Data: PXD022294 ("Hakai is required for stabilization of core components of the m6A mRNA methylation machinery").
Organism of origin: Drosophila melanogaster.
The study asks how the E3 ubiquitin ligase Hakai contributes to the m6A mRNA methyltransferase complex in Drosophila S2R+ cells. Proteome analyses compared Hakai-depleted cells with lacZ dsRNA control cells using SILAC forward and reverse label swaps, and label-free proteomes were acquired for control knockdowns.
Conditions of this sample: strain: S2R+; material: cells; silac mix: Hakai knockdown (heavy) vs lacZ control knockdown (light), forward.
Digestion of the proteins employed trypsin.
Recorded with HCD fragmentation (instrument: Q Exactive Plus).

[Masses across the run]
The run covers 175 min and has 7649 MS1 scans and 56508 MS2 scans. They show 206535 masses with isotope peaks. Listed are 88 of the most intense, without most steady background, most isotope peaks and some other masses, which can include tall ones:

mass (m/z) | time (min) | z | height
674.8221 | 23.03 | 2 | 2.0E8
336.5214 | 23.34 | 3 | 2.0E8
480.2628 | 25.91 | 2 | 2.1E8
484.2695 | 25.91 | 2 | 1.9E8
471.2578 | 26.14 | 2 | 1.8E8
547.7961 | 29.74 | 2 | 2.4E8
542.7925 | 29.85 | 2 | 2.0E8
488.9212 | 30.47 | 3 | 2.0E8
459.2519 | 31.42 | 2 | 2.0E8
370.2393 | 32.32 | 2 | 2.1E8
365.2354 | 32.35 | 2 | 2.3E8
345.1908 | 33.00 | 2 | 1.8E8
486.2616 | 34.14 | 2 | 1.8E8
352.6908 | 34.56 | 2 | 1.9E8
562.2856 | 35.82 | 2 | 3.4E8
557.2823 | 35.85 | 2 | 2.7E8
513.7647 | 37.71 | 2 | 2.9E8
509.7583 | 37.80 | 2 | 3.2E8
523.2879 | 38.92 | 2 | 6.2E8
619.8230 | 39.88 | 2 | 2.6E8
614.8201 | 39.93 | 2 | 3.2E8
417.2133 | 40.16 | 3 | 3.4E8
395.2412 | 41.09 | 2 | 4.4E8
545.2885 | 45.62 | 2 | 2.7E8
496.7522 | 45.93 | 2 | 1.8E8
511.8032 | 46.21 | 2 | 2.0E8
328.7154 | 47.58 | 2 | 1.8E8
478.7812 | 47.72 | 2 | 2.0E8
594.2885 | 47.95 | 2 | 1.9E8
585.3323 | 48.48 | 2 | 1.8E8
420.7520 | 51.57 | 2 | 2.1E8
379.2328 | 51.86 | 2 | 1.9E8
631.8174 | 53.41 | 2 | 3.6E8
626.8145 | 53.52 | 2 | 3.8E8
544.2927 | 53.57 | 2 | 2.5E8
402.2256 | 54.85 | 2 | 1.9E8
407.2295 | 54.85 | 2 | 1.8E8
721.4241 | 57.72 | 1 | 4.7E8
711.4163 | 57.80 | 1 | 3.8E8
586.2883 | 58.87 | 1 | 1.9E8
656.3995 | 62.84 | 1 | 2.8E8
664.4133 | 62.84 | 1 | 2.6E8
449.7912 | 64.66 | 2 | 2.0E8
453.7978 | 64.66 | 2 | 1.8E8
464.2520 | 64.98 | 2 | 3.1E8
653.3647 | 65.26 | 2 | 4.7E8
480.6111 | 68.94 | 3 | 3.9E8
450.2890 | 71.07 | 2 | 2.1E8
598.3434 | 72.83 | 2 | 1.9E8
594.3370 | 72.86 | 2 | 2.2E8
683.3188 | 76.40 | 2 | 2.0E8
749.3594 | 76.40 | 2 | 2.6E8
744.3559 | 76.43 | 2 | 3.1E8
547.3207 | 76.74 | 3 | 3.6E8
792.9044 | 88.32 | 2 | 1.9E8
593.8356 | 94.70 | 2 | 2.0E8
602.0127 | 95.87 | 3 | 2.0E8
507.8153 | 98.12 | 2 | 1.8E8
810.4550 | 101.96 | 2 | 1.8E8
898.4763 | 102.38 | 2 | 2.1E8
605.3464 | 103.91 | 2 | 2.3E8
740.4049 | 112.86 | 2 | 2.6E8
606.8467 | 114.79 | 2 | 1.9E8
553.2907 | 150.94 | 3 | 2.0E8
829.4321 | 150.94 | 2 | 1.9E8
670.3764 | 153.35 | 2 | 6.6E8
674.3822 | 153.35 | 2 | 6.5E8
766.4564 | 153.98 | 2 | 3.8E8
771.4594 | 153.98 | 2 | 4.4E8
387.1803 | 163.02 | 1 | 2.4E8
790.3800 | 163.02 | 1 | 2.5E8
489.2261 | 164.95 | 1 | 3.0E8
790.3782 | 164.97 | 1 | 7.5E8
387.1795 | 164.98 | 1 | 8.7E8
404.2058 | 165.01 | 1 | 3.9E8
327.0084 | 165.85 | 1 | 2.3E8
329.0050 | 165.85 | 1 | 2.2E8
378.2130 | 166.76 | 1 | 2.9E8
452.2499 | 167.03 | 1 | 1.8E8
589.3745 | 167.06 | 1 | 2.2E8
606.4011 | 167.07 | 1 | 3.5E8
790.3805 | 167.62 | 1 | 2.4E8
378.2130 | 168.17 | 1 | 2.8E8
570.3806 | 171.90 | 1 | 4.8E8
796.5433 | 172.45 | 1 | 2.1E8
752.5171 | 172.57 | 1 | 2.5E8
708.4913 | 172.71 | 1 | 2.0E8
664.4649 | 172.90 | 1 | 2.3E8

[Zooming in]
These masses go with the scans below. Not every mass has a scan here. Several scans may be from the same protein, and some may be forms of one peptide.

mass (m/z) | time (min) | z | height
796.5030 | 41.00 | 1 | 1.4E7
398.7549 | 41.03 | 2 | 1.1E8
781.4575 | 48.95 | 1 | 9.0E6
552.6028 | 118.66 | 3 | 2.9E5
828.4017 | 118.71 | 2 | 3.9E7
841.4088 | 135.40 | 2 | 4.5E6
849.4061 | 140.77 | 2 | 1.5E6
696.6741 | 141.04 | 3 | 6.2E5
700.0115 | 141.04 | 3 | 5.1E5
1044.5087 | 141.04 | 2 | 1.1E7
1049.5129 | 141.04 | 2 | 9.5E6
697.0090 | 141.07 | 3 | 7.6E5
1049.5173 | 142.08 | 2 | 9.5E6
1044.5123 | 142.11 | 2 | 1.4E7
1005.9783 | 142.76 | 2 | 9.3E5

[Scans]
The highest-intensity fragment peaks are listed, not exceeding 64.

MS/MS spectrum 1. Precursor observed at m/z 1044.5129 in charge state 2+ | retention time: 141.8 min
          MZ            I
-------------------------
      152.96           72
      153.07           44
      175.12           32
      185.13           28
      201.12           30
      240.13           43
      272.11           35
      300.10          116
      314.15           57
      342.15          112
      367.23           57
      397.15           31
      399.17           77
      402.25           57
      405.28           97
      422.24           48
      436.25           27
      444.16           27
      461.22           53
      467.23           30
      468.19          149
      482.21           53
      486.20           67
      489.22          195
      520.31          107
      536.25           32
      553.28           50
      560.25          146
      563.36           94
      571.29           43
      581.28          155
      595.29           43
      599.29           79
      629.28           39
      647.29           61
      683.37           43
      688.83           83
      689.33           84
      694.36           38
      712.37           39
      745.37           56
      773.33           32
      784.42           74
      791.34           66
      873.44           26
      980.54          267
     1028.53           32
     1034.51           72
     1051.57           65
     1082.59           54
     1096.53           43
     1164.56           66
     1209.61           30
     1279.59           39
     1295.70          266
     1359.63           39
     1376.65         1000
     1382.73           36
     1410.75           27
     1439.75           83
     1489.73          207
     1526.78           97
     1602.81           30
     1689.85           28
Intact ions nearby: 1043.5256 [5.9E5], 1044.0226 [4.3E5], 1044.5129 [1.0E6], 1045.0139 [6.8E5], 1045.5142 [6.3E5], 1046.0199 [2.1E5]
Assigned peaks: {"175.12": "y1 +R", "402.25": "y3 +NI", "1164.56": "y10", "1279.59": "y11 +D", "1376.65": "y12 +P", "688.83": "y12 2+", "1489.73": "y13 +L", "745.37": "y13 2+", "1602.81": "y14 +I", "1689.85": "y15 +S", "300.10": "b2 +AC(+125.05)", "399.17": "b3 +V", "486.20": "b4 +S", "599.29": "b5 +I", "712.37": "b6 +L", "1359.63": "y12-NH3", "468.19": "b4-H2O", "581.28": "b5-H2O", "694.36": "b6-H2O", "272.11": "a2", "571.29": "a5", "201.12": "SI internal", "689.33": "y12 2+ isotope"}
Candidate peptides:
  AC(+125.05)VSILPDEGTFNVDNIR: 99%
Source protein: T-complex protein 1 subunit theta (CCT8, Q7K3J0)

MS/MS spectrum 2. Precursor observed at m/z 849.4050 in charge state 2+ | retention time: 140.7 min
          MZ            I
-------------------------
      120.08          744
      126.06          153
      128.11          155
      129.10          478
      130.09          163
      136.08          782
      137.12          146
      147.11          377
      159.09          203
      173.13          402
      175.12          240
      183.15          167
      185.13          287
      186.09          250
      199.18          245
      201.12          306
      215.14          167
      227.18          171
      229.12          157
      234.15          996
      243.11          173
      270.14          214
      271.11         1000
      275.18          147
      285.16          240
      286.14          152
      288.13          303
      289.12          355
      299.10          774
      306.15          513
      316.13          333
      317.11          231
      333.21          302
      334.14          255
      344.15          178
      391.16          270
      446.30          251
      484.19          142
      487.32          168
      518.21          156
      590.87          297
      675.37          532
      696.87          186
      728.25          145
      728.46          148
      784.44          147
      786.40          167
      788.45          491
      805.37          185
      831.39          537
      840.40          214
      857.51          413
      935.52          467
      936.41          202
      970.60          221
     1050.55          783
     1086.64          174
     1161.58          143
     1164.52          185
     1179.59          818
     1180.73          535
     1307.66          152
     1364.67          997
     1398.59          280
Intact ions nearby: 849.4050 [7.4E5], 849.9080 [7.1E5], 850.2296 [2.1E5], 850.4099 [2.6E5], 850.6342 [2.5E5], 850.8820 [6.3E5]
Assigned peaks: {"147.11": "y1 +K", "234.15": "y2 +S", "333.21": "y3 +V", "446.30": "y4 +L", "675.37": "y6 +ND", "788.45": "y7 +L", "935.52": "y8 +F", "1050.55": "y9 +D", "1179.59": "y10 +E", "1307.66": "y11 +Q", "1364.67": "y12 +G", "334.14": "b2 +(+42.01)-QY", "391.16": "b3 +G", "129.10": "y1-H2O", "130.09": "y1-NH3", "1161.58": "y10-H2O", "316.13": "b2-H2O", "317.11": "b2-NH3", "306.15": "a2", "840.40": "p-H2O 2+", "186.09": "GQ internal", "201.12": "DL-CO internal", "229.12": "DL internal", "120.08": "imm(F)", "136.08": "imm(Y)"}
Candidate peptides:
  (+42.01)-QYGQEDFLNDLVSK: 60%
Source protein: T-complex protein 1 subunit theta (CCT8, Q7K3J0), if the peptide is right

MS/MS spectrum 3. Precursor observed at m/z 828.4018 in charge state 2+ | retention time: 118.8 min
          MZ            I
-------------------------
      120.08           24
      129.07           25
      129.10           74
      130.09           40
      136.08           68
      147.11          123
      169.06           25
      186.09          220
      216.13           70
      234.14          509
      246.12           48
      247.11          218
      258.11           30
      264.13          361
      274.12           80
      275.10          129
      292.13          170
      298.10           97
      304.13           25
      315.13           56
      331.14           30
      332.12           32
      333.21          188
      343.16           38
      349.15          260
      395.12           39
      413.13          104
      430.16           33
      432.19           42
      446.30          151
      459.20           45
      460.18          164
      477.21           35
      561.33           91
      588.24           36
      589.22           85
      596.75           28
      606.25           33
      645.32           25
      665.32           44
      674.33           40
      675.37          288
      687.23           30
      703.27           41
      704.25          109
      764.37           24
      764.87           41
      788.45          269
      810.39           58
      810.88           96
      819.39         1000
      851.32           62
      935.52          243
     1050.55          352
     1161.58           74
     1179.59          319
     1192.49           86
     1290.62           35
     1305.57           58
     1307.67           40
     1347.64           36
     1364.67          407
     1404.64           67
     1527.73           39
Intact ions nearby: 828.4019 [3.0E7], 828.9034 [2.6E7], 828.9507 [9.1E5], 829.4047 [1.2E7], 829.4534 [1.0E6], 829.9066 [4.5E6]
Assigned peaks: {"147.11": "y1 +K", "234.14": "y2 +S", "333.21": "y3 +V", "446.30": "y4 +L", "561.33": "y5 +D", "675.37": "y6 +N", "788.45": "y7 +L", "935.52": "y8 +F", "1050.55": "y9 +D", "1179.59": "y10 +E", "1364.67": "y12 +GQ", "1527.73": "y13 +Y", "764.37": "y13 2+", "292.13": "b2 +QY", "349.15": "b3 +G", "477.21": "b4 +Q", "606.25": "b5 +E", "129.10": "y1-H2O", "130.09": "y1-NH3", "216.13": "y2-H2O", "1161.58": "y10-H2O", "1290.62": "y11-NH3", "645.32": "y11-H2O 2+", "1347.64": "y12-NH3", "674.33": "y12-NH3 2+", "274.12": "b2-H2O", "275.10": "b2-NH3", "331.14": "b3-H2O", "332.12": "b3-NH3", "459.20": "b4-H2O", "460.18": "b4-NH3", "588.24": "b5-H2O", "589.22": "b5-NH3", "703.27": "b6-H2O", "704.25": "b6-NH3", "851.32": "b7-NH3", "1192.49": "b10-H2O", "1305.57": "b11-H2O", "1404.64": "b12-H2O", "264.13": "a2", "819.39": "p-H2O 2+", "186.09": "GQ internal", "258.11": "QE internal", "315.13": "GQE internal", "343.16": "LND internal", "430.16": "GQED internal", "120.08": "imm(F)", "136.08": "imm(Y)", "764.87": "y13 2+ isotope"}
Candidate peptides:
  QYGQEDFLNDLVSK: 99%
Source protein: T-complex protein 1 subunit theta (CCT8, Q7K3J0)

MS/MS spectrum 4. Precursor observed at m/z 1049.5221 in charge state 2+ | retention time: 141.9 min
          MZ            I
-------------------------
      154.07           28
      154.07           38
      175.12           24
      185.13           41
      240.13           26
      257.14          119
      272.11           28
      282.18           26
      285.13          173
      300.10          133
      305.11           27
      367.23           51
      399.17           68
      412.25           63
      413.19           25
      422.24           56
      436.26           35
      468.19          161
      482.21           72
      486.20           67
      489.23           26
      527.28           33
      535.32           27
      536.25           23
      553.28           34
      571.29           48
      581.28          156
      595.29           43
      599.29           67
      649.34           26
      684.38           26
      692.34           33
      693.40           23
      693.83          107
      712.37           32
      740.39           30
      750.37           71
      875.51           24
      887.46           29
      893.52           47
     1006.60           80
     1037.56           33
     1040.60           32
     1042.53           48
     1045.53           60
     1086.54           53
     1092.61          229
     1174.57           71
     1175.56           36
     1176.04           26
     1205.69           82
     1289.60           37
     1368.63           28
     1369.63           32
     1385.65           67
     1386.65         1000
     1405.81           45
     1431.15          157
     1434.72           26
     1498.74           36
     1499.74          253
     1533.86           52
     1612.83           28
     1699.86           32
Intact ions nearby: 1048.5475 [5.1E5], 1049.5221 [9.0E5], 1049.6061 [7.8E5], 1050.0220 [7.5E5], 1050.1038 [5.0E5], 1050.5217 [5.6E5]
Compared with scan 1, this peptide measures about 10.02 Da heavier. The peaks in common include that scan's b2, b3, b4, b5 and b6. Moved by the same mass, divided by the ion's charge: that scan's y3 to 412.25, y10 to 1174.57, y11 to 1289.60, y12 to 1386.65, y12 2+ to 693.83.
Assigned peaks: {"185.13": "y1 +R(+10.01)", "412.25": "y3 +NI", "527.28": "y4 +D", "740.39": "y6 +NV", "887.46": "y7 +F", "1045.53": "y9 +GT", "1174.57": "y10 +E", "1289.60": "y11 +D", "1386.65": "y12 +P", "693.83": "y12 2+", "1499.74": "y13 +L", "750.37": "y13 2+", "1612.83": "y14 +I", "1699.86": "y15 +S", "300.10": "b2 +AC(+125.05)", "399.17": "b3 +V", "486.20": "b4 +S", "599.29": "b5 +I", "712.37": "b6 +L", "1368.63": "y12-H2O", "1369.63": "y12-NH3", "468.19": "b4-H2O", "581.28": "b5-H2O", "272.11": "a2", "571.29": "a5", "684.38": "a6"}
Candidate peptides:
  AC(+125.05)VSILPDEGTFNVDNIR(+10.01): 90%
Source protein: T-complex protein 1 subunit theta (CCT8, Q7K3J0)

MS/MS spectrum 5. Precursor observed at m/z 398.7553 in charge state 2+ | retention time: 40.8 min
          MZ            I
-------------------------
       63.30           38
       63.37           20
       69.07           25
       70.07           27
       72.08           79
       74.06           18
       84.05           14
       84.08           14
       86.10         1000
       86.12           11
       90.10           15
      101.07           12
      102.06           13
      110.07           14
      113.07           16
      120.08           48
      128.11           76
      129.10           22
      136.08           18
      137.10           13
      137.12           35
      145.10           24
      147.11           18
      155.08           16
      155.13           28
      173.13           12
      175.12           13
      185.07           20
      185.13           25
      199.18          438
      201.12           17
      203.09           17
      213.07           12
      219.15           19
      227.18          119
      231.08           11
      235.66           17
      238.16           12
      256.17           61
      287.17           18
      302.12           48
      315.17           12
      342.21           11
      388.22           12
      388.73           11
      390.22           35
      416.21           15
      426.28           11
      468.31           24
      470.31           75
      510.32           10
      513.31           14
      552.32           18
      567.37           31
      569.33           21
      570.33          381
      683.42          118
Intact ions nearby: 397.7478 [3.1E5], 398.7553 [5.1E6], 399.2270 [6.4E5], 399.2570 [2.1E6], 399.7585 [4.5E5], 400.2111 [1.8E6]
Assigned peaks: {"155.13": "y1 +K(+8.01)", "256.17": "y2 +T", "426.28": "y4 +GL", "513.31": "y5 +S", "570.33": "y6 +G", "683.42": "y7 +L", "342.21": "y7 2+", "227.18": "b2 +IL", "137.12": "y1-H2O", "238.16": "y2-H2O", "552.32": "y6-H2O", "199.18": "a2", "315.17": "LGSG internal", "74.06": "imm(T)", "86.10": "imm(L/I)"}
Candidate peptides:
  ILGSGLTK(+8.01): 99%
Source protein: T-complex protein 1 subunit theta (CCT8, Q7K3J0)

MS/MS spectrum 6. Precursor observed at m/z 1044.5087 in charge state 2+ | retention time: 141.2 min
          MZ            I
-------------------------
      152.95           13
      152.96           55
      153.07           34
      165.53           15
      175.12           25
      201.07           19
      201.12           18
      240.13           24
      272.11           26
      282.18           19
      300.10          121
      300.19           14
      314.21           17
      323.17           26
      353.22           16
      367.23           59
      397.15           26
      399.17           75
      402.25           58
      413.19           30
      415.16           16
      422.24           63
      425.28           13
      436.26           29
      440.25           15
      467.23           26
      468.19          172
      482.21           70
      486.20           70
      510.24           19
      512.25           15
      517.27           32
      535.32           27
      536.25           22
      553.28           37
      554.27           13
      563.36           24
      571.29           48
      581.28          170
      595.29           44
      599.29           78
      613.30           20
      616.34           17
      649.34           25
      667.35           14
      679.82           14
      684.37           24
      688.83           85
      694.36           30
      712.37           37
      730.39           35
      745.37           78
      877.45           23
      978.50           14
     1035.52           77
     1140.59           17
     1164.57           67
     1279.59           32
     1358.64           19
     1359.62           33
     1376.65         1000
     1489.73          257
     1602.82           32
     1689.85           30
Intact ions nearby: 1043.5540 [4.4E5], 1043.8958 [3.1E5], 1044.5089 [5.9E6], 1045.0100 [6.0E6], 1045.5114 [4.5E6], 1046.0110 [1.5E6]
Same precursor as scan 1. Recurring here: scan 1's y10, y11, y12, y12 2+, y13, y13 2+, y14 and y15.
Assigned peaks: {"175.12": "y1 +R", "402.25": "y3 +NI", "517.27": "y4 +D", "616.34": "y5 +V", "730.39": "y6 +N", "877.45": "y7 +F", "978.50": "y8 +T", "1035.52": "y9 +G", "1164.57": "y10 +E", "1279.59": "y11 +D", "1376.65": "y12 +P", "688.83": "y12 2+", "1489.73": "y13 +L", "745.37": "y13 2+", "1602.82": "y14 +I", "1689.85": "y15 +S", "300.10": "b2 +AC(+125.05)", "399.17": "b3 +V", "486.20": "b4 +S", "599.29": "b5 +I", "712.37": "b6 +L", "1358.64": "b12", "1359.62": "y12-NH3", "679.82": "y12-H2O 2+", "468.19": "b4-H2O", "581.28": "b5-H2O", "694.36": "b6-H2O", "272.11": "a2", "571.29": "a5", "684.37": "a6", "201.12": "SI internal", "282.18": "VSI-H2O internal", "300.19": "VSI internal", "314.21": "SIL internal", "397.15": "C(+125.05)VS-H2O internal", "415.16": "C(+125.05)VS internal"}
Candidate peptides:
  AC(+125.05)VSILPDEGTFNVDNIR: 99%
Source protein: T-complex protein 1 subunit theta (CCT8, Q7K3J0)

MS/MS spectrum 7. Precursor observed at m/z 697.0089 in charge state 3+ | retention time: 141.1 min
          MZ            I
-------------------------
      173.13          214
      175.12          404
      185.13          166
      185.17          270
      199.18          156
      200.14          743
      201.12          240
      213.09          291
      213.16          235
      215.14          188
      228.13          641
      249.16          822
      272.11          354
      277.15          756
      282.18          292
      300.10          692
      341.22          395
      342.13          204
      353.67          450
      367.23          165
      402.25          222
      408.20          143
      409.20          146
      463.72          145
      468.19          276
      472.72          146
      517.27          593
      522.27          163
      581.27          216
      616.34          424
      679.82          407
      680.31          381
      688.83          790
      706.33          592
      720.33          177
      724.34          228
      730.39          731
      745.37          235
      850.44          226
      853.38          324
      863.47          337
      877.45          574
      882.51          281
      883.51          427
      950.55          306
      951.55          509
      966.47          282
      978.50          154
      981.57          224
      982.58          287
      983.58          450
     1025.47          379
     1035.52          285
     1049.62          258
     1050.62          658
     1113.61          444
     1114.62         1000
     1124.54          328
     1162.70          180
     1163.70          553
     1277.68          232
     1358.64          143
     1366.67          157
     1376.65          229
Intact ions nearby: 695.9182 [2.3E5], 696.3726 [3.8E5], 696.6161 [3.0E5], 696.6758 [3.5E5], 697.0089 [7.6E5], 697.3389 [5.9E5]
Assigned peaks: {"175.12": "y1 +R", "402.25": "y3 +NI", "517.27": "y4 +D", "616.34": "y5 +V", "730.39": "y6 +N", "877.45": "y7 +F", "978.50": "y8 +T", "1035.52": "y9 +G", "1376.65": "y12 +PDE", "688.83": "y12 2+", "745.37": "y13 2+ +L", "300.10": "b2 +AC(+125.05)", "1358.64": "b12", "679.82": "y12-H2O 2+", "680.31": "y12-NH3 2+", "468.19": "b4-H2O", "581.27": "b5-H2O", "272.11": "a2", "342.13": "PDE internal"}
Candidate peptides:
  AC(+125.05)VSILPDEGTFNVDNIR as its M+1 isotope: 99%
Source protein: T-complex protein 1 subunit theta (CCT8, Q7K3J0)

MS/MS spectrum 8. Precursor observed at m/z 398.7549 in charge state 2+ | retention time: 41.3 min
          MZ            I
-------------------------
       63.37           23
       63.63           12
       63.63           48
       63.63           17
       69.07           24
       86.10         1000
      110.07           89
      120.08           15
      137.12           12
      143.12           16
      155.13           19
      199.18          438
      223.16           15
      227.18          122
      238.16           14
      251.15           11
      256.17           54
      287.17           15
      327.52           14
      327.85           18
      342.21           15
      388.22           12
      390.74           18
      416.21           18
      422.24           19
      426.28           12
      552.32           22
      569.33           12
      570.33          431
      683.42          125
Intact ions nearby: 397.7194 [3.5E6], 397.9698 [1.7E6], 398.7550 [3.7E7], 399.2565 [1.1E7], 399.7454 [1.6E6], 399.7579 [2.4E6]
The same precursor as scan 5 and at about the same time. Recurring here: scan 5's b2, y1, y2, y4, y6, y7 and y7 2+.
Assigned peaks: {"155.13": "y1 +K(+8.01)", "256.17": "y2 +T", "426.28": "y4 +GL", "570.33": "y6 +GS", "683.42": "y7 +L", "342.21": "y7 2+", "227.18": "b2 +IL", "137.12": "y1-H2O", "238.16": "y2-H2O", "552.32": "y6-H2O", "199.18": "a2", "86.10": "imm(L/I)"}
Candidate peptides:
  ILGSGLTK(+8.01): 99%
Source protein: T-complex protein 1 subunit theta (CCT8, Q7K3J0)

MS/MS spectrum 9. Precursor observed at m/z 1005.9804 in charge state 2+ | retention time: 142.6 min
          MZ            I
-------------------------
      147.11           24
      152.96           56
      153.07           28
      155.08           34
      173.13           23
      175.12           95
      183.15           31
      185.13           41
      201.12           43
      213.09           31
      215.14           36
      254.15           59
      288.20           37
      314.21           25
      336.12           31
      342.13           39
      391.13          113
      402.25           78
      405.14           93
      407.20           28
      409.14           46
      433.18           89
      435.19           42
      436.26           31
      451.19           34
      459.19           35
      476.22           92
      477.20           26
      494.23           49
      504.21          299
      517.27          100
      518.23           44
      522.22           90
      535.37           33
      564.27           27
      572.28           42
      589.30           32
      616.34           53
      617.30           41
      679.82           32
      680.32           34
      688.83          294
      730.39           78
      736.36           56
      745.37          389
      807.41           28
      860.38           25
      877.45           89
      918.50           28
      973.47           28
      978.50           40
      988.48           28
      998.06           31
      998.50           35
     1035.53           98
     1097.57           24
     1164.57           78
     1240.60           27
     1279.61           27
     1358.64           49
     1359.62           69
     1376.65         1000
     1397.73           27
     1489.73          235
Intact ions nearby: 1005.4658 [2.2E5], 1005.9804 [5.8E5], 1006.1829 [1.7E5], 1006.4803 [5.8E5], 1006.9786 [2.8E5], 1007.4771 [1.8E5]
Relative to scan 6, this peptide measures about 77.06 Da lighter. Shared peaks include scan 6's y7, y8, y9, y10, y12, y12 2+, y13 and y13 2+. Moved by the same mass: that scan's b4 to 409.14, b5 to 522.22.
Assigned peaks: {"175.12": "y1 +R", "288.20": "y2 +I", "402.25": "y3 +N", "517.27": "y4 +D", "616.34": "y5 +V", "730.39": "y6 +N", "877.45": "y7 +F", "978.50": "y8 +T", "1035.53": "y9 +G", "1164.57": "y10 +E", "1376.65": "y12 +PD", "688.83": "y12 2+", "1489.73": "y13 +L", "745.37": "y13 2+", "409.14": "b4", "522.22": "b5 +I", "1358.64": "y12-H2O", "1359.62": "y12-NH3", "679.82": "y12-H2O 2+", "736.36": "y13-H2O 2+", "391.13": "b4-H2O", "504.21": "b5-H2O", "617.30": "b6-H2O", "494.23": "a5", "173.13": "SI-CO internal", "201.12": "SI internal", "213.09": "PD internal", "314.21": "SIL internal", "342.13": "PDE internal", "435.19": "EGTF internal", "451.19": "C(+47.98)VSI internal", "476.22": "FNVD internal", "680.32": "y12-H2O 2+ isotope"}
Candidate peptides:
  AC(+47.98)VSILPDEGTFNVDNIR: 85%
Source protein: T-complex protein 1 subunit theta (CCT8, Q7K3J0)

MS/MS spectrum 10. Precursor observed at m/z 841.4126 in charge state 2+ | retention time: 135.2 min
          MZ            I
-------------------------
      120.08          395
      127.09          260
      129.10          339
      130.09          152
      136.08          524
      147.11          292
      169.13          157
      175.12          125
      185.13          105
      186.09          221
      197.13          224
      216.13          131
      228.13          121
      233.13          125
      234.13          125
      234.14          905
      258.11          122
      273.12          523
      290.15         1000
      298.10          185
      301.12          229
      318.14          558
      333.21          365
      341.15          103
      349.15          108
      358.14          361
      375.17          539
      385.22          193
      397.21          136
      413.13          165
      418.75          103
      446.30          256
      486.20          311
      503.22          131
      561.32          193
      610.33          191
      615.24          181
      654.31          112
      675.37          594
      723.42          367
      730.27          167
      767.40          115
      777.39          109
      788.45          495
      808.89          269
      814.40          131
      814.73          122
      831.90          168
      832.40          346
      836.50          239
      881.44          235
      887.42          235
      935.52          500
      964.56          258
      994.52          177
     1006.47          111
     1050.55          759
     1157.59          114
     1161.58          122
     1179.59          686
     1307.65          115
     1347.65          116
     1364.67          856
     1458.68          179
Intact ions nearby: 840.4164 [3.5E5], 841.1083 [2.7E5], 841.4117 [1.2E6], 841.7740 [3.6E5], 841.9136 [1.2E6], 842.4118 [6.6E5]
Assigned peaks: {"147.11": "y1 +K", "234.14": "y2 +S", "333.21": "y3 +V", "446.30": "y4 +L", "561.32": "y5 +D", "675.37": "y6 +N", "788.45": "y7 +L", "935.52": "y8 +F", "1050.55": "y9 +D", "1179.59": "y10 +E", "1307.65": "y11 +Q", "1364.67": "y12 +G", "318.14": "b2 +(+26.02)-QY", "375.17": "b3 +G", "503.22": "b4 +Q", "129.10": "y1-H2O", "130.09": "y1-NH3", "216.13": "y2-H2O", "1161.58": "y10-H2O", "1347.65": "y12-NH3", "301.12": "b2-NH3", "358.14": "b3-NH3", "486.20": "b4-NH3", "615.24": "b5-NH3", "730.27": "b6-NH3", "127.09": "a1", "290.15": "a2", "832.40": "p-H2O 2+", "186.09": "GQ internal", "228.13": "LN internal", "258.11": "QE internal", "349.15": "YGQ internal", "120.08": "imm(F)", "136.08": "imm(Y)"}
Candidate peptides:
  (+26.02)-QYGQEDFLNDLVSK: 35%
Source protein: T-complex protein 1 subunit theta (CCT8, Q7K3J0), if the peptide is right

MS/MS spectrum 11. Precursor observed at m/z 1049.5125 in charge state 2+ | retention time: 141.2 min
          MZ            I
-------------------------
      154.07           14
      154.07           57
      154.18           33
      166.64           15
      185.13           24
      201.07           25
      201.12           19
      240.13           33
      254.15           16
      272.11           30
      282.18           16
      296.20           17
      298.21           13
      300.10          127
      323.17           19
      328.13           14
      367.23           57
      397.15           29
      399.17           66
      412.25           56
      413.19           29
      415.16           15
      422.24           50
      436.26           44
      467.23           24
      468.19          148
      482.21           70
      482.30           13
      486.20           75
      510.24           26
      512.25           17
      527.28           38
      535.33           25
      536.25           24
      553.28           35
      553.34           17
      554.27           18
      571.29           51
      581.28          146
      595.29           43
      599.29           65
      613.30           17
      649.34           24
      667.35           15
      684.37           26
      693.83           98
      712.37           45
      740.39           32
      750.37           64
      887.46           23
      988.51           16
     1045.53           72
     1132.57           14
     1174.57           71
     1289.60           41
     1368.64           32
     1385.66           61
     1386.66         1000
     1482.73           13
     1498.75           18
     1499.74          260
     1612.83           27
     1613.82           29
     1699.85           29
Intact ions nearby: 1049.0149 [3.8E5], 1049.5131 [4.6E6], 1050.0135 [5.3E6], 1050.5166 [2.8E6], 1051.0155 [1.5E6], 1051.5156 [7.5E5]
The same precursor as scan 4. Shared peaks include scan 4's y10, y11, y12, y12 2+, y13, y13 2+, y14 and y15.
Assigned peaks: {"185.13": "y1 +R(+10.01)", "298.21": "y2 +I", "412.25": "y3 +N", "527.28": "y4 +D", "740.39": "y6 +NV", "887.46": "y7 +F", "988.51": "y8 +T", "1045.53": "y9 +G", "1174.57": "y10 +E", "1289.60": "y11 +D", "1386.66": "y12 +P", "693.83": "y12 2+", "1499.74": "y13 +L", "750.37": "y13 2+", "1612.83": "y14 +I", "1699.85": "y15 +S", "300.10": "b2 +AC(+125.05)", "399.17": "b3 +V", "486.20": "b4 +S", "599.29": "b5 +I", "712.37": "b6 +L", "1368.64": "y12-H2O", "1482.73": "y13-NH3", "468.19": "b4-H2O", "581.28": "b5-H2O", "272.11": "a2", "571.29": "a5", "684.37": "a6", "201.12": "SI internal", "328.13": "C(+125.05)V internal", "397.15": "C(+125.05)VS-H2O internal", "415.16": "C(+125.05)VS internal", "1613.82": "y14 isotope"}
Candidate peptides:
  AC(+125.05)VSILPDEGTFNVDNIR(+10.01): 99%
Source protein: T-complex protein 1 subunit theta (CCT8, Q7K3J0)

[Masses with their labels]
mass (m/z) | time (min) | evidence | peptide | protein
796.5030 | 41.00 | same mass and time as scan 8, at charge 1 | ILGSGLTK(+8.01) | CCT8
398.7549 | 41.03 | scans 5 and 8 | ILGSGLTK(+8.01) | CCT8
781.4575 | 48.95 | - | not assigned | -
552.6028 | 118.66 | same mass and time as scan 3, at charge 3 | QYGQEDFLNDLVSK | CCT8
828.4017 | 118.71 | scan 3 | QYGQEDFLNDLVSK | CCT8
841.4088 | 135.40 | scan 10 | (+26.02)-QYGQEDFLNDLVSK (only a guess) | CCT8, if the peptide is right
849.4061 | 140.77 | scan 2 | (+42.01)-QYGQEDFLNDLVSK (uncertain) | CCT8, if the peptide is right
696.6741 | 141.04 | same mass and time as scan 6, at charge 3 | AC(+125.05)VSILPDEGTFNVDNIR | CCT8
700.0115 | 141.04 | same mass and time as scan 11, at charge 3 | AC(+125.05)VSILPDEGTFNVDNIR(+10.01) | CCT8
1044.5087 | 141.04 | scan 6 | AC(+125.05)VSILPDEGTFNVDNIR | CCT8
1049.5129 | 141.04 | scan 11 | AC(+125.05)VSILPDEGTFNVDNIR(+10.01) | CCT8
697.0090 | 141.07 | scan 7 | AC(+125.05)VSILPDEGTFNVDNIR as its M+1 isotope | CCT8
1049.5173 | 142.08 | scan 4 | AC(+125.05)VSILPDEGTFNVDNIR(+10.01) | CCT8
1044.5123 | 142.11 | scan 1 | AC(+125.05)VSILPDEGTFNVDNIR | CCT8
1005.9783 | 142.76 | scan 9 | AC(+47.98)VSILPDEGTFNVDNIR | CCT8

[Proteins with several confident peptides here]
- Scans 1, 3, 4, 5, 6, 7, 8, 9 and 11: 3 peptides of T-complex protein 1 subunit theta (CCT8, Q7K3J0). These scans cover residues 172-203 and 207-214 of its 546 residues. Scans 2 and 10 may belong here too.